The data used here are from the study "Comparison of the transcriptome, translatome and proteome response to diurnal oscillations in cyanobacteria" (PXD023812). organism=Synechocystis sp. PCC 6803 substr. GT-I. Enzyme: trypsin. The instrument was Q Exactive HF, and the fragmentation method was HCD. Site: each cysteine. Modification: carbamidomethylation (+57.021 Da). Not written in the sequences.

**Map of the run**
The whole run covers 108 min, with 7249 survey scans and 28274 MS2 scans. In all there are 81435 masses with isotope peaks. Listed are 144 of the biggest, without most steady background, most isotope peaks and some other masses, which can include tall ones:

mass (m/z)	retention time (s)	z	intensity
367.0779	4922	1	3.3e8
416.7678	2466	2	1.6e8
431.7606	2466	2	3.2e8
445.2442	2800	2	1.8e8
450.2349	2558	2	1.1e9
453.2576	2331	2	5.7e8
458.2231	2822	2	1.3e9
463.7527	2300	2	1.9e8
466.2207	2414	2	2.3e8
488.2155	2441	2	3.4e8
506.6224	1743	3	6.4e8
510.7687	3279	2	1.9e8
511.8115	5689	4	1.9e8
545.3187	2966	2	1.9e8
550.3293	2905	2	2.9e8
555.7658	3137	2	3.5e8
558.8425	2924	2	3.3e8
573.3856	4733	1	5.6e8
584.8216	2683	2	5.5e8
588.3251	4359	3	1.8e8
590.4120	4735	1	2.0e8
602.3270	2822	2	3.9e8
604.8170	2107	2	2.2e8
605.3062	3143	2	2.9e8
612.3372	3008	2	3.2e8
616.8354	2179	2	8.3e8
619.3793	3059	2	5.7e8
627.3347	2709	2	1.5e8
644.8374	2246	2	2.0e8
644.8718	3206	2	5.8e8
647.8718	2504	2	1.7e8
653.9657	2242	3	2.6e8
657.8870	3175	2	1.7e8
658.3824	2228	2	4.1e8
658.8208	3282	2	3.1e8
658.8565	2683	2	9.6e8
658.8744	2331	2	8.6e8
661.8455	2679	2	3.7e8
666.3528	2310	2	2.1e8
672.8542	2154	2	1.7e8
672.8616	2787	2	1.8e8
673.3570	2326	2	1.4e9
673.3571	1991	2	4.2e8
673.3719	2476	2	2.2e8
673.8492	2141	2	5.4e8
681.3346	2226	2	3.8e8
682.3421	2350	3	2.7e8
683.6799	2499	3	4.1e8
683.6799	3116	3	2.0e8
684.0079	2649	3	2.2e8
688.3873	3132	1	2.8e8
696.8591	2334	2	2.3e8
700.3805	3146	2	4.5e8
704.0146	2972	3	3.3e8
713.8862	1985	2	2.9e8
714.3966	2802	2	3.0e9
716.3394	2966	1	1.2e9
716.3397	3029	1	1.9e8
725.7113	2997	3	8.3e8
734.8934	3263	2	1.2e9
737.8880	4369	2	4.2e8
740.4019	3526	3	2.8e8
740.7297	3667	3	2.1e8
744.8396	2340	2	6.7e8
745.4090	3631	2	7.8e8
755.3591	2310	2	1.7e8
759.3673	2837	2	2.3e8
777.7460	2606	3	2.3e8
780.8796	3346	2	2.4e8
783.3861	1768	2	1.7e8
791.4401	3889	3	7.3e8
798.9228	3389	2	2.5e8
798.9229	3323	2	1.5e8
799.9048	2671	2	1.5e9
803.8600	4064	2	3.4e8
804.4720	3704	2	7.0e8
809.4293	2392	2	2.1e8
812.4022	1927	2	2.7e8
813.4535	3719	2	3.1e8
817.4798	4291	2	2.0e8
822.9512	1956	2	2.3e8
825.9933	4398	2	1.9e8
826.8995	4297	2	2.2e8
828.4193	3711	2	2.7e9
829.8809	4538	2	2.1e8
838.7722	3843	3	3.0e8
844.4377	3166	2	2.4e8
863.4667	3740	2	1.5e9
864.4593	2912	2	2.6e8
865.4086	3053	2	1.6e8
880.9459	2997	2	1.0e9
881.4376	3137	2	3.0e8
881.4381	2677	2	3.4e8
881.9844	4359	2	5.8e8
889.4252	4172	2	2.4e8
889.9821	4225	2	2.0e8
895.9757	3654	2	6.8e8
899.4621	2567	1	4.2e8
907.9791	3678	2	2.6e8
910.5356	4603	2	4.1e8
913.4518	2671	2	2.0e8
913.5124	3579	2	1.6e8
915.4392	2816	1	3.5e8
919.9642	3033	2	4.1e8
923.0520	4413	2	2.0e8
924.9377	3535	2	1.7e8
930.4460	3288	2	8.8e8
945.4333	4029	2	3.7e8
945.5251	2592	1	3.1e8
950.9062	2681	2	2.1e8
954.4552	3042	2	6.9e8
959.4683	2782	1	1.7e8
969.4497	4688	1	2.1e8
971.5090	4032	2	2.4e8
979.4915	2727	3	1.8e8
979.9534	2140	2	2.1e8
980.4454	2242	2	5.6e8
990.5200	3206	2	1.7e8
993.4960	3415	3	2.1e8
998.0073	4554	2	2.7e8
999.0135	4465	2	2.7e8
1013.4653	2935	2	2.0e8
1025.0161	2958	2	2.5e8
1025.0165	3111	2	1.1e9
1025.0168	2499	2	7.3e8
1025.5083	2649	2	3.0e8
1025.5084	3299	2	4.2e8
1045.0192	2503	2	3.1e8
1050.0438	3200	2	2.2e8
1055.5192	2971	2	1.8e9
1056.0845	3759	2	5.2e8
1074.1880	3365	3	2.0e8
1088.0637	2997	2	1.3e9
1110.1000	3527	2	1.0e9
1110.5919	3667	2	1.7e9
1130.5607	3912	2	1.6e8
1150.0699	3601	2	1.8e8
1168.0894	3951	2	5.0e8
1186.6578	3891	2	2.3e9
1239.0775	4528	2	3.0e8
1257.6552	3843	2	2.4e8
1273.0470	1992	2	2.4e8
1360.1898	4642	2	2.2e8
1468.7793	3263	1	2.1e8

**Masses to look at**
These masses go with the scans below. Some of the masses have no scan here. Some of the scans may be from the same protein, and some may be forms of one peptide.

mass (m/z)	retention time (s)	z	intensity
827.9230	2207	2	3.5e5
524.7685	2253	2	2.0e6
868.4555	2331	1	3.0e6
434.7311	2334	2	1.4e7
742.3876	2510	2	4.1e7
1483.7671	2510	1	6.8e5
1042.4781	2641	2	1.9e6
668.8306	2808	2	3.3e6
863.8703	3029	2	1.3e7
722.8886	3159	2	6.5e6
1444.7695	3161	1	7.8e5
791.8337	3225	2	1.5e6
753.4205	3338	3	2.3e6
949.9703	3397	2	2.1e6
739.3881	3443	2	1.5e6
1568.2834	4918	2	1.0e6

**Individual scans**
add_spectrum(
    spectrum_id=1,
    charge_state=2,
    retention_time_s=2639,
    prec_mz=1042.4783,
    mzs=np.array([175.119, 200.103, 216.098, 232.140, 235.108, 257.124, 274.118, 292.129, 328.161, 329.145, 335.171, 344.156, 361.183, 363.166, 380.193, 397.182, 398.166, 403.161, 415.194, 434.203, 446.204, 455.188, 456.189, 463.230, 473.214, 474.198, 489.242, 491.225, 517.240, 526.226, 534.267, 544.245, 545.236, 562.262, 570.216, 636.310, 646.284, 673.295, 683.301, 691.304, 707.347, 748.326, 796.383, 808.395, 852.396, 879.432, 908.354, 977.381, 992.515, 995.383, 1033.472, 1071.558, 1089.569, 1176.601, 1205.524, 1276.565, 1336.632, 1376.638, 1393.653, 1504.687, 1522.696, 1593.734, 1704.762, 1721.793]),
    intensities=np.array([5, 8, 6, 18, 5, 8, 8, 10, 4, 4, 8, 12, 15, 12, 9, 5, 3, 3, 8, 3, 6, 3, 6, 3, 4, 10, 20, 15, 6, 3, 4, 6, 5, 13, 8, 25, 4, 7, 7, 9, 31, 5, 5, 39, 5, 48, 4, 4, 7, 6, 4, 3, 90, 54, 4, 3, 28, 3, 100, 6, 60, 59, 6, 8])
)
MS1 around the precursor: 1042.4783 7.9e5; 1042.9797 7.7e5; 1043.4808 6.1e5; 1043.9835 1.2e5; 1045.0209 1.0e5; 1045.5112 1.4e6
Ions assigned:
ion	m/z
y1+ +R	175.12
y2+ +G	232.14
y3+ +E	361.18
y4+ +Q	489.24
y5+ +F	636.31
y6+ +A	707.35
y7+ +T	808.40
y8+ +A	879.43
y9+ +I	992.52
y10+ +P	1089.57
y11+ +S	1176.60
y12+ +C	1336.63
y13+ +G	1393.65
y14+ +E	1522.70
y15+ +A	1593.73
y16+ +Q	1721.79
b2+ +FS	235.11
b3+ +G	292.13
b4+ +A	363.17
b5+ +Q	491.23
b6+ +A	562.26
b7+ +E	691.30
b8+ +G	748.33
b9+ +C	908.35
b10+ +S	995.38
b12+ +PI	1205.52
b13+ +A	1276.57
y3-NH3+	344.16
y10-H2O+	1071.56
y13-NH3+	1376.64
y14-H2O+	1504.69
y16-NH3+	1704.76
y16-H2O++	852.40
b3-H2O+	274.12
b5-H2O+	473.21
b5-NH3+	474.20
b6-NH3+	545.24
b7-H2O+	673.30
b10-H2O+	977.38
a4+	335.17
a5+	463.23
a6+	534.27
parent-H2O++	1033.47
int(AQ)	200.10
int(SGA)	216.10
int(GAQ)	257.12
int(GAQA)	328.16
int(QAE)	329.15
Hits: {"FSGAQAEGCSPIATAFQEGR": "99%"}
Protein: Threonine synthase (thrC, P73711)

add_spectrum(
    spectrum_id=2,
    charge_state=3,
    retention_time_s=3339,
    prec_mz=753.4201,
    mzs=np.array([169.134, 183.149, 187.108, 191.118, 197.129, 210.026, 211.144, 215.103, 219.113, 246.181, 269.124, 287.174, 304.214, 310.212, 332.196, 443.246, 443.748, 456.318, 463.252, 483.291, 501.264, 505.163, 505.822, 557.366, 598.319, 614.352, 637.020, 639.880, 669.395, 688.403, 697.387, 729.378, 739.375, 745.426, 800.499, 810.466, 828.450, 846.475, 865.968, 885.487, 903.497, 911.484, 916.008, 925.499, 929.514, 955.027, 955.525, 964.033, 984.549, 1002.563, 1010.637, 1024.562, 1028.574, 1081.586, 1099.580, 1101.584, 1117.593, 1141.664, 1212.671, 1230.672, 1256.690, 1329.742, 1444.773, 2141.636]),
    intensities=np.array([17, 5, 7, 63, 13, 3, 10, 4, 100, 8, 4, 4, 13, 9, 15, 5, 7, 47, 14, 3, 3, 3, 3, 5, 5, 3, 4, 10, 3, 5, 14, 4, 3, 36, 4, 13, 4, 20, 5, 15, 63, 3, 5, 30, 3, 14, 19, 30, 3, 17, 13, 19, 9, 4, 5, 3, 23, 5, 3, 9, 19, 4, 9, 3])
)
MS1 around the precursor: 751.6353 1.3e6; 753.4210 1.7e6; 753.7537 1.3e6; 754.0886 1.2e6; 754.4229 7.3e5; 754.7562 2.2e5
Ions assigned:
ion	m/z
y2+ +VK	246.18
y4+ +PL	456.32
y5+ +T	557.37
y6+ +M	688.40
y7+ +G	745.43
y8+ +T	846.48
y9+ +G	903.50
y10+ +V	1002.56
y11+ +D	1117.59
y12+ +I	1230.67
y13+ +V	1329.74
y14+ +D	1444.77
y17++ +TGK	865.97
y19++ +PV	964.03
b2+ +AF	219.11
b3+ +L	332.20
b9+	929.51
b10+ +V	1028.57
b11+ +I	1141.66
b12+ +D	1256.69
y9-H2O+	885.49
y9-H2O++	443.25
y10-H2O+	984.55
y11-H2O+	1099.58
y12-H2O+	1212.67
y19-H2O++	955.03
y19-NH3++	955.53
a2+	191.12
int(PV-CO)	169.13
int(LP-CO)	183.15
int(DV-CO)	187.11
int(PV)	197.13
int(LP)	211.14
int(DV)	215.10
int(TGK)	287.17
int(LPV)	310.21
int(PVTGK)	483.29
int(PVTGKD)	598.32
Hits: {"AFLPVTGKDVIDVGTGMTPLVK": "99%"}
Protein: Threonine synthase (thrC, P73711)

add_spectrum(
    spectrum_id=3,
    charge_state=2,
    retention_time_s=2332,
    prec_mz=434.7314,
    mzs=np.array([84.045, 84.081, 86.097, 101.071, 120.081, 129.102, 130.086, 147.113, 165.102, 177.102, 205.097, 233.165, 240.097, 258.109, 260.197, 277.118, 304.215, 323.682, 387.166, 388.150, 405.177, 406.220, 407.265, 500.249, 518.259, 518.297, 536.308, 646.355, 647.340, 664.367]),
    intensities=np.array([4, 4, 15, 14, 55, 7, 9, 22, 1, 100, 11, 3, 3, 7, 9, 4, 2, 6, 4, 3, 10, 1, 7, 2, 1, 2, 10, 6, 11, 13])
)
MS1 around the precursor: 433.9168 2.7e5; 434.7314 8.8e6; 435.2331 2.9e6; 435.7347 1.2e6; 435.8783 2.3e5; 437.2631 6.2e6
Ions assigned:
ion	m/z
y1+ +K	147.11
y2+ +I	260.20
y3+ +F	407.27
y4+ +E	536.31
y5+ +Q	664.37
y6++ +F	406.22
b2+ +GF	205.10
y1-H2O+	129.10
y1-NH3+	130.09
y4-H2O+	518.30
y5-H2O+	646.36
y5-NH3+	647.34
y5-H2O++	323.68
a2+	177.10
int(QE-H2O)	240.10
int(QE)	258.11
int(EF)	277.12
int(FQE-H2O)	387.17
int(FQE)	405.18
int(QEFI)	518.26
immonium E-H2O	84.05
immonium K-NH3	84.08
immonium L/I	86.10
immonium Q	101.07
immonium F	120.08
Hits: {"GFQEFIK": "99%"}
Protein: Threonine synthase (thrC, P73711)

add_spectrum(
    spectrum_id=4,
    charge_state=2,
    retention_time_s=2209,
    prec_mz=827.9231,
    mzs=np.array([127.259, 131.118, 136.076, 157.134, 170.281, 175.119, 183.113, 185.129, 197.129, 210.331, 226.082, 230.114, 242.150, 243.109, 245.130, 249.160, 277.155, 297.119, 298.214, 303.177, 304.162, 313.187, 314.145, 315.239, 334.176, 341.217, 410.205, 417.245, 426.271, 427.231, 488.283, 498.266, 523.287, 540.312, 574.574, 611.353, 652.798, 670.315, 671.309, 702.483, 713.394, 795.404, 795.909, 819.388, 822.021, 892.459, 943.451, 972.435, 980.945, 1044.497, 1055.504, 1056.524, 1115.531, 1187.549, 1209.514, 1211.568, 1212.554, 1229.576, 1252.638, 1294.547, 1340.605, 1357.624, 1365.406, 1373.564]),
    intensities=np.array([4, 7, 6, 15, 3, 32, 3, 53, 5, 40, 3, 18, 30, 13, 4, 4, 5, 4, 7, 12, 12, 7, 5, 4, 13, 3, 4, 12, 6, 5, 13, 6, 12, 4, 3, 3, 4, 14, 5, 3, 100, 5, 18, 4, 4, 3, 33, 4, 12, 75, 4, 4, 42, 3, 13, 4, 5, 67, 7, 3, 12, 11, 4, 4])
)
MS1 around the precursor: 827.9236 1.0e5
Ions assigned:
ion	m/z
y1+ +R	175.12
y2+ +E	304.16
y3+ +L	417.25
y4+ +A	488.28
y6+ +PQ	713.39
y8+ +DD	943.45
y9+ +T	1044.50
y10+ +A	1115.53
y11+ +N	1229.58
y12+ +Q	1357.62
b2+ +IA	185.13
b3+ +L	298.21
b4+ +Q	426.27
b5+ +N	540.31
b6+ +A	611.35
y11-H2O+	1211.57
y11-NH3+	1212.55
y12-NH3+	1340.61
y12-H2O++	670.32
b5-NH3+	523.29
a2+	157.13
int(LQ)	242.15
int(QN)	243.11
int(ALQ)	313.19
int(QNA)	314.15
int(ALQN)	427.23
Hits: {"IALQNATDDPQALER": "99%"}
Protein: Regulation of penicillin binding protein 5 production (psr, P73567)

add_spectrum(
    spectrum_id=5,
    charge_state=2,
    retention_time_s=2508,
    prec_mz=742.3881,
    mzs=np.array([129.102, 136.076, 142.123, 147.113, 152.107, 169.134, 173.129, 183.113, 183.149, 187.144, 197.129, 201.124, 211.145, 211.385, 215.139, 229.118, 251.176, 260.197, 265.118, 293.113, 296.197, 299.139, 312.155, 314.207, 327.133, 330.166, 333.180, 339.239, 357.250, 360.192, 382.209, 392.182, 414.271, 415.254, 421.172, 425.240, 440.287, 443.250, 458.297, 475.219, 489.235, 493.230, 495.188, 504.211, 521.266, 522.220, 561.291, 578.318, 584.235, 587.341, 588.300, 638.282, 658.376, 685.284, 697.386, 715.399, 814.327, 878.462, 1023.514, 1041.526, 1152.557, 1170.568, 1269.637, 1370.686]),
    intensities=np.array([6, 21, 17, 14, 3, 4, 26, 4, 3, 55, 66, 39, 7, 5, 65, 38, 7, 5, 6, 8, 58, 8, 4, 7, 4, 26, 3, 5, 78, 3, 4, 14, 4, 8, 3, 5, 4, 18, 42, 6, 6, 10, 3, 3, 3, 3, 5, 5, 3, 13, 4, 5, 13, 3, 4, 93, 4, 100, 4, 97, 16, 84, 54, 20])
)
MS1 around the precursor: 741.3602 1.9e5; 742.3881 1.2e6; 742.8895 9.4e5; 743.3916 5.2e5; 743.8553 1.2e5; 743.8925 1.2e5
Ions assigned:
ion	m/z
y1+ +K	147.11
y2+ +L	260.20
y3+ +P	357.25
y4+ +T	458.30
y5+ +E	587.34
y6+ +A	658.38
y7+ +G	715.40
y8+ +Y	878.46
y9+ +Y	1041.53
y9++	521.27
y10+ +E	1170.57
y11+ +V	1269.64
y12+ +T	1370.69
b2+ +IT	215.14
b3+ +V	314.21
b4+ +E	443.25
y1-H2O+	129.10
y3-H2O+	339.24
y4-H2O+	440.29
y7-H2O+	697.39
y9-H2O+	1023.51
y10-H2O+	1152.56
b2-H2O+	197.13
b3-H2O+	296.20
b4-H2O+	425.24
b5-H2O+	588.30
a2+	187.14
a4+	415.25
int(TV-CO)	173.13
int(TV-H2O)	183.11
int(PL-CO)	183.15
int(TV)	201.12
int(PL)	211.15
int(VE)	229.12
int(EY-CO)	265.12
int(EY)	293.11
int(YY-CO)	299.14
int(TVE-H2O)	312.16
int(YY)	327.13
int(TVE)	330.17
int(VEY)	392.18
int(YGAE)	421.17
int(TVEY)	493.23
immonium Y	136.08
Hits: {"ITVEYYGAETPLK": "99%"}
Protein: Ribosome-recycling factor (frr, P74456)

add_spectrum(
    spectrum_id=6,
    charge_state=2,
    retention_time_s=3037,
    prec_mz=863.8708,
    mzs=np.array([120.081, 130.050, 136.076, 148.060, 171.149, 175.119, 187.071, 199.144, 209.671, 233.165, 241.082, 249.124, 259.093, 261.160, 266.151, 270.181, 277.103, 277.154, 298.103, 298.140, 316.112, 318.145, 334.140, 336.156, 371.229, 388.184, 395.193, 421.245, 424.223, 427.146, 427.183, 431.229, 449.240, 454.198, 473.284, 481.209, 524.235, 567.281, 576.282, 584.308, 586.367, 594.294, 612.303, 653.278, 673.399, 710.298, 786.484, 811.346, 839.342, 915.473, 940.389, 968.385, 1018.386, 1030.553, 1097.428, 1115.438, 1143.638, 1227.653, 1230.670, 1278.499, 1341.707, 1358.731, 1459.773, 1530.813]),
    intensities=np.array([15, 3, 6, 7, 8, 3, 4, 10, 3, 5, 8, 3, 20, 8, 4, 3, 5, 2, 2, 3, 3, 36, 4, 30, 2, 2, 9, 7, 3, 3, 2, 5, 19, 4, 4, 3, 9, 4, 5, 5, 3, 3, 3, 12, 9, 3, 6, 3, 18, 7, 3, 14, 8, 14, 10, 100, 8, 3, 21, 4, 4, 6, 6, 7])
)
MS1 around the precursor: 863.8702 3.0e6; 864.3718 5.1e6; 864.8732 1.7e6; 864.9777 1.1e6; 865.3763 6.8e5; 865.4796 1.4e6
Ions assigned:
ion	m/z
y1+ +E	148.06
y2+ +E	277.10
y9+	1018.39
y10+ +P	1115.44
y11+ +Y	1278.50
b3+ +STF	336.16
b4+ +L	449.24
b5+ +Y	612.30
y1-H2O+	130.05
y2-H2O+	259.09
y10-H2O+	1097.43
b3-H2O+	318.15
b4-H2O+	431.23
b5-H2O+	594.29
a4+	421.25
a5+	584.31
int(EG)	187.07
int(FL-CO)	233.17
int(TF)	249.12
int(FL)	261.16
int(PPA)	266.15
int(LY)	277.15
int(EEG-H2O)	298.10
int(PAE)	298.14
int(EEG)	316.11
int(PPAE)	395.19
int(FLY)	424.22
int(PAEE)	427.18
int(PPAEE)	524.24
int(PPAEEE)	653.28
immonium F	120.08
immonium Y	136.08
Hits: {"STFLYPPAEEEGEEE": "90%"}
Protein: Large ribosomal subunit protein bL32 (rpmF, P73014)

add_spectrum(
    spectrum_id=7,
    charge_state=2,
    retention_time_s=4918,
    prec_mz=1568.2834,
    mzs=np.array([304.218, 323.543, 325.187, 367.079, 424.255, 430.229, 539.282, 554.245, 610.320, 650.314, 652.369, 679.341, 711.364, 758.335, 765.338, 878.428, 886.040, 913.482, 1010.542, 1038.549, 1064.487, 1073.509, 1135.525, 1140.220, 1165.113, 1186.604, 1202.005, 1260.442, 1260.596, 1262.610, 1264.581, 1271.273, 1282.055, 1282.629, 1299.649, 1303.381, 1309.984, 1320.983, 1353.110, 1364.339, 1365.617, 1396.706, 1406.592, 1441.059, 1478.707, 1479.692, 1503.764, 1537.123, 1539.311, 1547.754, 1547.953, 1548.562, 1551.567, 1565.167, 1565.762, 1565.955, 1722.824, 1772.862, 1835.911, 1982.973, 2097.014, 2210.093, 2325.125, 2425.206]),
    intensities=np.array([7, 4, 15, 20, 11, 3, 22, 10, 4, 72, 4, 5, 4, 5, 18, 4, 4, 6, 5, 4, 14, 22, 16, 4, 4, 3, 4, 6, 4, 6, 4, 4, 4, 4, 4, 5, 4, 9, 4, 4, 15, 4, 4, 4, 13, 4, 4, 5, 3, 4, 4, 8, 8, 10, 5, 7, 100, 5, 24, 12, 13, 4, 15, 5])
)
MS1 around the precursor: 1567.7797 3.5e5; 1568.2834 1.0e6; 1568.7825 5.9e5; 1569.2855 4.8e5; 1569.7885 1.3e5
Ions assigned:
ion	m/z
y5+	650.31
y6+ +D	765.34
y7+ +I	878.43
y9+ +GE	1064.49
y10+ +A	1135.53
y11+ +E	1264.58
y12+ +T	1365.62
y13+ +L	1478.71
y15+ +PF	1722.82
y16+ +L	1835.91
y17+ +F	1982.97
y18+ +N	2097.01
y19+ +L	2210.09
y20+ +D	2325.13
b7+	711.36
b10+ +VDL	1038.55
b12+ +NF	1299.65
b12-NH3+	1282.63
int(LPN)	325.19
int(PNLV)	424.26
int(PNLVD)	539.28
int(PNLVDL)	652.37
Hits: {"ADSLPNLVDLNFLPFLTEAGEIDPNYEK at M+1": "99%"}
Protein: Slr1035 protein (slr1035, P73146)

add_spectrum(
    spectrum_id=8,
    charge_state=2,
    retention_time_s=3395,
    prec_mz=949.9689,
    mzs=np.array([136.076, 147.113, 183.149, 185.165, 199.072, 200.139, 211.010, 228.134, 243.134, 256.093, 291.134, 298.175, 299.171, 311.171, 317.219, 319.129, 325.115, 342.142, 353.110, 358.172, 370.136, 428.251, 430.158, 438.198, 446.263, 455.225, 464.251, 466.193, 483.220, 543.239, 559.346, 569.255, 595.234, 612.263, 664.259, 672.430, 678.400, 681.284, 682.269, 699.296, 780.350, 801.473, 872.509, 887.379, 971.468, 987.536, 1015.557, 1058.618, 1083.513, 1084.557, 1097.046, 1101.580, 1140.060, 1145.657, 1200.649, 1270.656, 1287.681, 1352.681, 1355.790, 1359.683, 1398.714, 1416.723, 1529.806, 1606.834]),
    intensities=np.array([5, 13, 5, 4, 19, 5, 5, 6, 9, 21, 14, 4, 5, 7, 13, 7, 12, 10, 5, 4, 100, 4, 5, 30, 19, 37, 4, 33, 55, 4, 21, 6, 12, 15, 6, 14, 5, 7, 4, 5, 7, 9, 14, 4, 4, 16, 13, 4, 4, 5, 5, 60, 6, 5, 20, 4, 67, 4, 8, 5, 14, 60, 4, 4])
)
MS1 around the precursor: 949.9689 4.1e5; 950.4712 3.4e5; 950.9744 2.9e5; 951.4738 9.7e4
Ions assigned:
ion	m/z
y1+ +K	147.11
y3+ +GI	317.22
y4+ +E	446.26
y5+ +I	559.35
y6+ +I	672.43
y7+ +E	801.47
y8+ +A	872.51
y9+ +D	987.54
y10+ +N	1101.58
y11+ +V	1200.65
y12+ +S	1287.68
y13+ +E	1416.72
y14+ +I	1529.81
b2+ +TN[Ammonia-loss]	199.07
b3+ +G	256.09
b4+ +N	370.14
b5+ +I	483.22
b6+ +E	612.26
b7+ +S	699.30
y4-H2O+	428.25
y10-NH3+	1084.56
y12-NH3+	1270.66
y13-H2O+	1398.71
b4-NH3+	353.11
b5-NH3+	466.19
b6-NH3+	595.23
b7-H2O+	681.28
b7-NH3+	682.27
b8-H2O+	780.35
a4+	342.14
a5+	455.23
int(NI-CO)	200.14
int(NI)	228.13
int(IE)	243.13
int(NDAE)	430.16
Hits: {"TN[Ammonia-loss]GNIESVNDAEIIEGIK": "70%"}
Protein: Threonine synthase (thrC, P73711), if the peptide is right

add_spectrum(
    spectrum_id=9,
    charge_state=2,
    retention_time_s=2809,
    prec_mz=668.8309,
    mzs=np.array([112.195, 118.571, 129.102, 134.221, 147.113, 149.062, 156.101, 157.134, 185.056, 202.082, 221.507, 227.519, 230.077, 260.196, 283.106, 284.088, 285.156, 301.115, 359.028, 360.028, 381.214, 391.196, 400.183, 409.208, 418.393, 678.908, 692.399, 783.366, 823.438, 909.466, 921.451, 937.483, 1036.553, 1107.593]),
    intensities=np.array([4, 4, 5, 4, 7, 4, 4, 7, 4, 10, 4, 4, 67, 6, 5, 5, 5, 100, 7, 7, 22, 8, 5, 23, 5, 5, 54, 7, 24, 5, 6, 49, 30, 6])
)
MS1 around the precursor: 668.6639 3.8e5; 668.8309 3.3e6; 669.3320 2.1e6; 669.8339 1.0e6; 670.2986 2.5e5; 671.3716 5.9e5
Ions assigned:
ion	m/z
y1+ +K	147.11
y3+ +SF	381.21
y6+ +PTL	692.40
y7+ +M	823.44
y8+ +N	937.48
y9+ +V	1036.55
y10+ +A	1107.59
b2+ +ND	230.08
b3+ +A	301.12
b4+ +V	400.18
y1-H2O+	129.10
b3-H2O+	283.11
b3-NH3+	284.09
a2+	202.08
int(AVN)	285.16
Hits: {"NDAVNMPTLSFK": "99%"}
Protein: Threonine synthase (thrC, P73711)

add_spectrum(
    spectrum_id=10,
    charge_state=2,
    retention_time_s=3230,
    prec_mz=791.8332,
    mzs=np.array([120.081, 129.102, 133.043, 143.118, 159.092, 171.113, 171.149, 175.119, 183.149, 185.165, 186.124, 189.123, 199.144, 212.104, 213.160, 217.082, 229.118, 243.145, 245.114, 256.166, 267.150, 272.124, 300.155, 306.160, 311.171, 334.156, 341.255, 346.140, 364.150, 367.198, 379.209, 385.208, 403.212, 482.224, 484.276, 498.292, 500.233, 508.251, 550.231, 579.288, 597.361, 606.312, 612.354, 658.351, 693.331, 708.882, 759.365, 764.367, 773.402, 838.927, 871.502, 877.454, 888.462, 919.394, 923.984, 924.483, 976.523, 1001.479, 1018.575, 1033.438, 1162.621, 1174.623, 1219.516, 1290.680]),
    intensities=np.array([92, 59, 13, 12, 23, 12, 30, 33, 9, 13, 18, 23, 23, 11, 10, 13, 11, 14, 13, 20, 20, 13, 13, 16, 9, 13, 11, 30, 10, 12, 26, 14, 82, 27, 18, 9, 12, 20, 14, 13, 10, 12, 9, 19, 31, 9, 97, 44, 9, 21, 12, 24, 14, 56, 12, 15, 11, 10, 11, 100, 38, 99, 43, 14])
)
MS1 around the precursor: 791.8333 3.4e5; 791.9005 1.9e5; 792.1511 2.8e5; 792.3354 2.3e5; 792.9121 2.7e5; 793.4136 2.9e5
Ions assigned:
ion	m/z
y1+ +R	175.12
y2+ +M	306.16
y3+ +P	403.21
y6+ +PCV	759.37
y7+ +C	919.39
y8+ +N	1033.44
y9+ +W	1219.52
b2+ +N[Deamidated]T	217.08
b3+ +F	364.15
b4+ +W	550.23
b3-H2O+	346.14
immonium F	120.08
immonium C(cam)	133.04
immonium W	159.09
Hits: {"N[Deamidated]TFWNCPCVPMR": "98%"}
Protein: Ferredoxin-thioredoxin reductase, catalytic chain (ftrC, Q55389)

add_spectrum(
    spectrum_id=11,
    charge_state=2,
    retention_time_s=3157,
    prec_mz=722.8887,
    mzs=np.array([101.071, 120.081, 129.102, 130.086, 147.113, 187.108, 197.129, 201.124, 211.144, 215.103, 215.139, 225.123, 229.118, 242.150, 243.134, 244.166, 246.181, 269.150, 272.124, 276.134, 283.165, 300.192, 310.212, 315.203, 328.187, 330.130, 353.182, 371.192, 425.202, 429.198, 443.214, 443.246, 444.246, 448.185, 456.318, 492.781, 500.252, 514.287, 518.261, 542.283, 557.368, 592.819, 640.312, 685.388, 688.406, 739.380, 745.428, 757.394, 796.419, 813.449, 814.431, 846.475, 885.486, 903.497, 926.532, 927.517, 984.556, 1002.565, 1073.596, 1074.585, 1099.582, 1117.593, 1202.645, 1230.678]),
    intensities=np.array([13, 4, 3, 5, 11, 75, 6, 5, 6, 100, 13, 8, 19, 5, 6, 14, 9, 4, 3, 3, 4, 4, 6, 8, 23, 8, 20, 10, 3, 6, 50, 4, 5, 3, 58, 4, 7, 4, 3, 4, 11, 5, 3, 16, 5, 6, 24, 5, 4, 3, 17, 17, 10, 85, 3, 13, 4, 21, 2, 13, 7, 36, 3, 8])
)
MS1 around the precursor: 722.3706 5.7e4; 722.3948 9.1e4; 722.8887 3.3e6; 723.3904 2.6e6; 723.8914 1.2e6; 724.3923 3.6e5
Relative to scan 2, this peptide measures about 813.48 Da lighter. Recurring here: that scan's y5+, y6+, y7+, y8+, y9+, y10+, y11+ and y12+. Moved by the same mass: that scan's b10+ to 215.10 (b2+ here), b11+ to 328.19 (b3+ here), b12+ to 443.21 (b4+ here).
Ions assigned:
ion	m/z
y1+ +K	147.11
y2+ +V	246.18
y4+ +PL	456.32
y5+ +T	557.37
y6+ +M	688.41
y7+ +G	745.43
y8+ +T	846.48
y9+ +G	903.50
y10+ +V	1002.57
y11+ +D	1117.59
y12+ +I	1230.68
b2+ +DV	215.10
b3+ +I	328.19
b4+ +D	443.21
b5+ +V	542.28
y1-H2O+	129.10
y1-NH3+	130.09
y9-H2O+	885.49
y9-H2O++	443.25
y10-H2O+	984.56
y10-H2O++	492.78
y11-H2O+	1099.58
b4-H2O+	425.20
a2+	187.11
a3+	300.19
a5+	514.29
int(ID-CO)	201.12
int(PL)	211.14
int(ID)	229.12
int(DVG)	272.12
int(PLV)	310.21
Hits: {"DVIDVGTGMTPLVK": "99%"}
Protein: Threonine synthase (thrC, P73711)

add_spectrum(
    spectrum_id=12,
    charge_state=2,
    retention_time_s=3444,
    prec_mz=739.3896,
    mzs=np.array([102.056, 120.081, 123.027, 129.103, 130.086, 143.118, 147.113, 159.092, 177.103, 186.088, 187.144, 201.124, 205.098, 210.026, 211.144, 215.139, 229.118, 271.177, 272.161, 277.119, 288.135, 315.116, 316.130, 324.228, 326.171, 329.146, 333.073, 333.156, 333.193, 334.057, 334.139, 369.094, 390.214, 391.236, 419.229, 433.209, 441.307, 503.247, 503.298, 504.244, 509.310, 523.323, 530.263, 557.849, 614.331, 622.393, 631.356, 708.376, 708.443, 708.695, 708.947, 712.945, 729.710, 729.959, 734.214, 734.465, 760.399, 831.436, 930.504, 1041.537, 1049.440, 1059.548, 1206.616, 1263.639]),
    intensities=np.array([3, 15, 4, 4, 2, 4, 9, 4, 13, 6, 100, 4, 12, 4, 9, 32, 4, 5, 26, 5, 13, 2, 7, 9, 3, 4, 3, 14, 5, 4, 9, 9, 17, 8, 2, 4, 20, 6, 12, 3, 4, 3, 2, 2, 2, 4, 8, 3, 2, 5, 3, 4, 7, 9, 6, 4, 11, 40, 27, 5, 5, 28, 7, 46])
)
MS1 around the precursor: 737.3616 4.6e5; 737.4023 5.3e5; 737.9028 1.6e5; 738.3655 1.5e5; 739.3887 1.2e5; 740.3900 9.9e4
Ions assigned:
ion	m/z
y1+ +K	147.11
y2+ +W	333.19
y3+ +G	390.21
y4+ +L	503.30
y5+ +Q	631.36
y6+ +E	760.40
y7+ +A	831.44
y8+ +V	930.50
y9+ +E	1059.55
y10+ +F	1206.62
y11+ +G	1263.64
b2+ +TL	215.14
b3+ +G	272.16
b4+ +F	419.23
y1-H2O+	129.10
y1-NH3+	130.09
y5-NH3+	614.33
y9-H2O+	1041.54
b5-H2O+	530.26
a2+	187.14
a4+	391.24
int(GF-CO)	177.10
int(EV-CO)	201.12
int(GF)	205.10
int(EV)	229.12
int(FE)	277.12
int(GFE-H2O)	316.13
int(AEQ)	329.15
int(GFE)	334.14
int(GFEV)	433.21
immonium E	102.06
immonium F	120.08
immonium W	159.09
Hits: {"TLGFEVAEQLGWK": "99%"}
Protein: Threonine synthase (thrC, P73711)

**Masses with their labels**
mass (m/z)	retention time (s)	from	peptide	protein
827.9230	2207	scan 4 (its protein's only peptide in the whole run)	IALQNATDDPQALER	psr (rests on one peptide)
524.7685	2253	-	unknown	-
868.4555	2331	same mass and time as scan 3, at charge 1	GFQEFIK	thrC
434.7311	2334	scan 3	GFQEFIK	thrC
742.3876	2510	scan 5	ITVEYYGAETPLK	frr
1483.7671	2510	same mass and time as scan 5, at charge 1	ITVEYYGAETPLK	frr
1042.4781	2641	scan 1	FSGAQAEGCSPIATAFQEGR	thrC
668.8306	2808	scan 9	NDAVNMPTLSFK	thrC
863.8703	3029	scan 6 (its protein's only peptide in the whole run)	STFLYPPAEEEGEEE	rpmF (rests on one peptide)
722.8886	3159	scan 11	DVIDVGTGMTPLVK	thrC
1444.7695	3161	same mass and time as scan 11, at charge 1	DVIDVGTGMTPLVK	thrC
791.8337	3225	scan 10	N[Deamidated]TFWNCPCVPMR	ftrC
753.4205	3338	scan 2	AFLPVTGKDVIDVGTGMTPLVK	thrC
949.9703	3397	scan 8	TN[Ammonia-loss]GNIESVNDAEIIEGIK (uncertain)	thrC, if the peptide is right
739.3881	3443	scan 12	TLGFEVAEQLGWK	thrC
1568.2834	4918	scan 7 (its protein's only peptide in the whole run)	ADSLPNLVDLNFLPFLTEAGEIDPNYEK at M+1	Slr1035 protein (P73146) (rests on one peptide)

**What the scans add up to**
- Scans 1, 2, 3, 9, 11 and 12: 6 peptides of Threonine synthase (thrC, P73711). These scans cover residues 72-93, 110-121, 226-238, 259-265 and 276-295 of its 433 residues. Scan 8 may belong here too.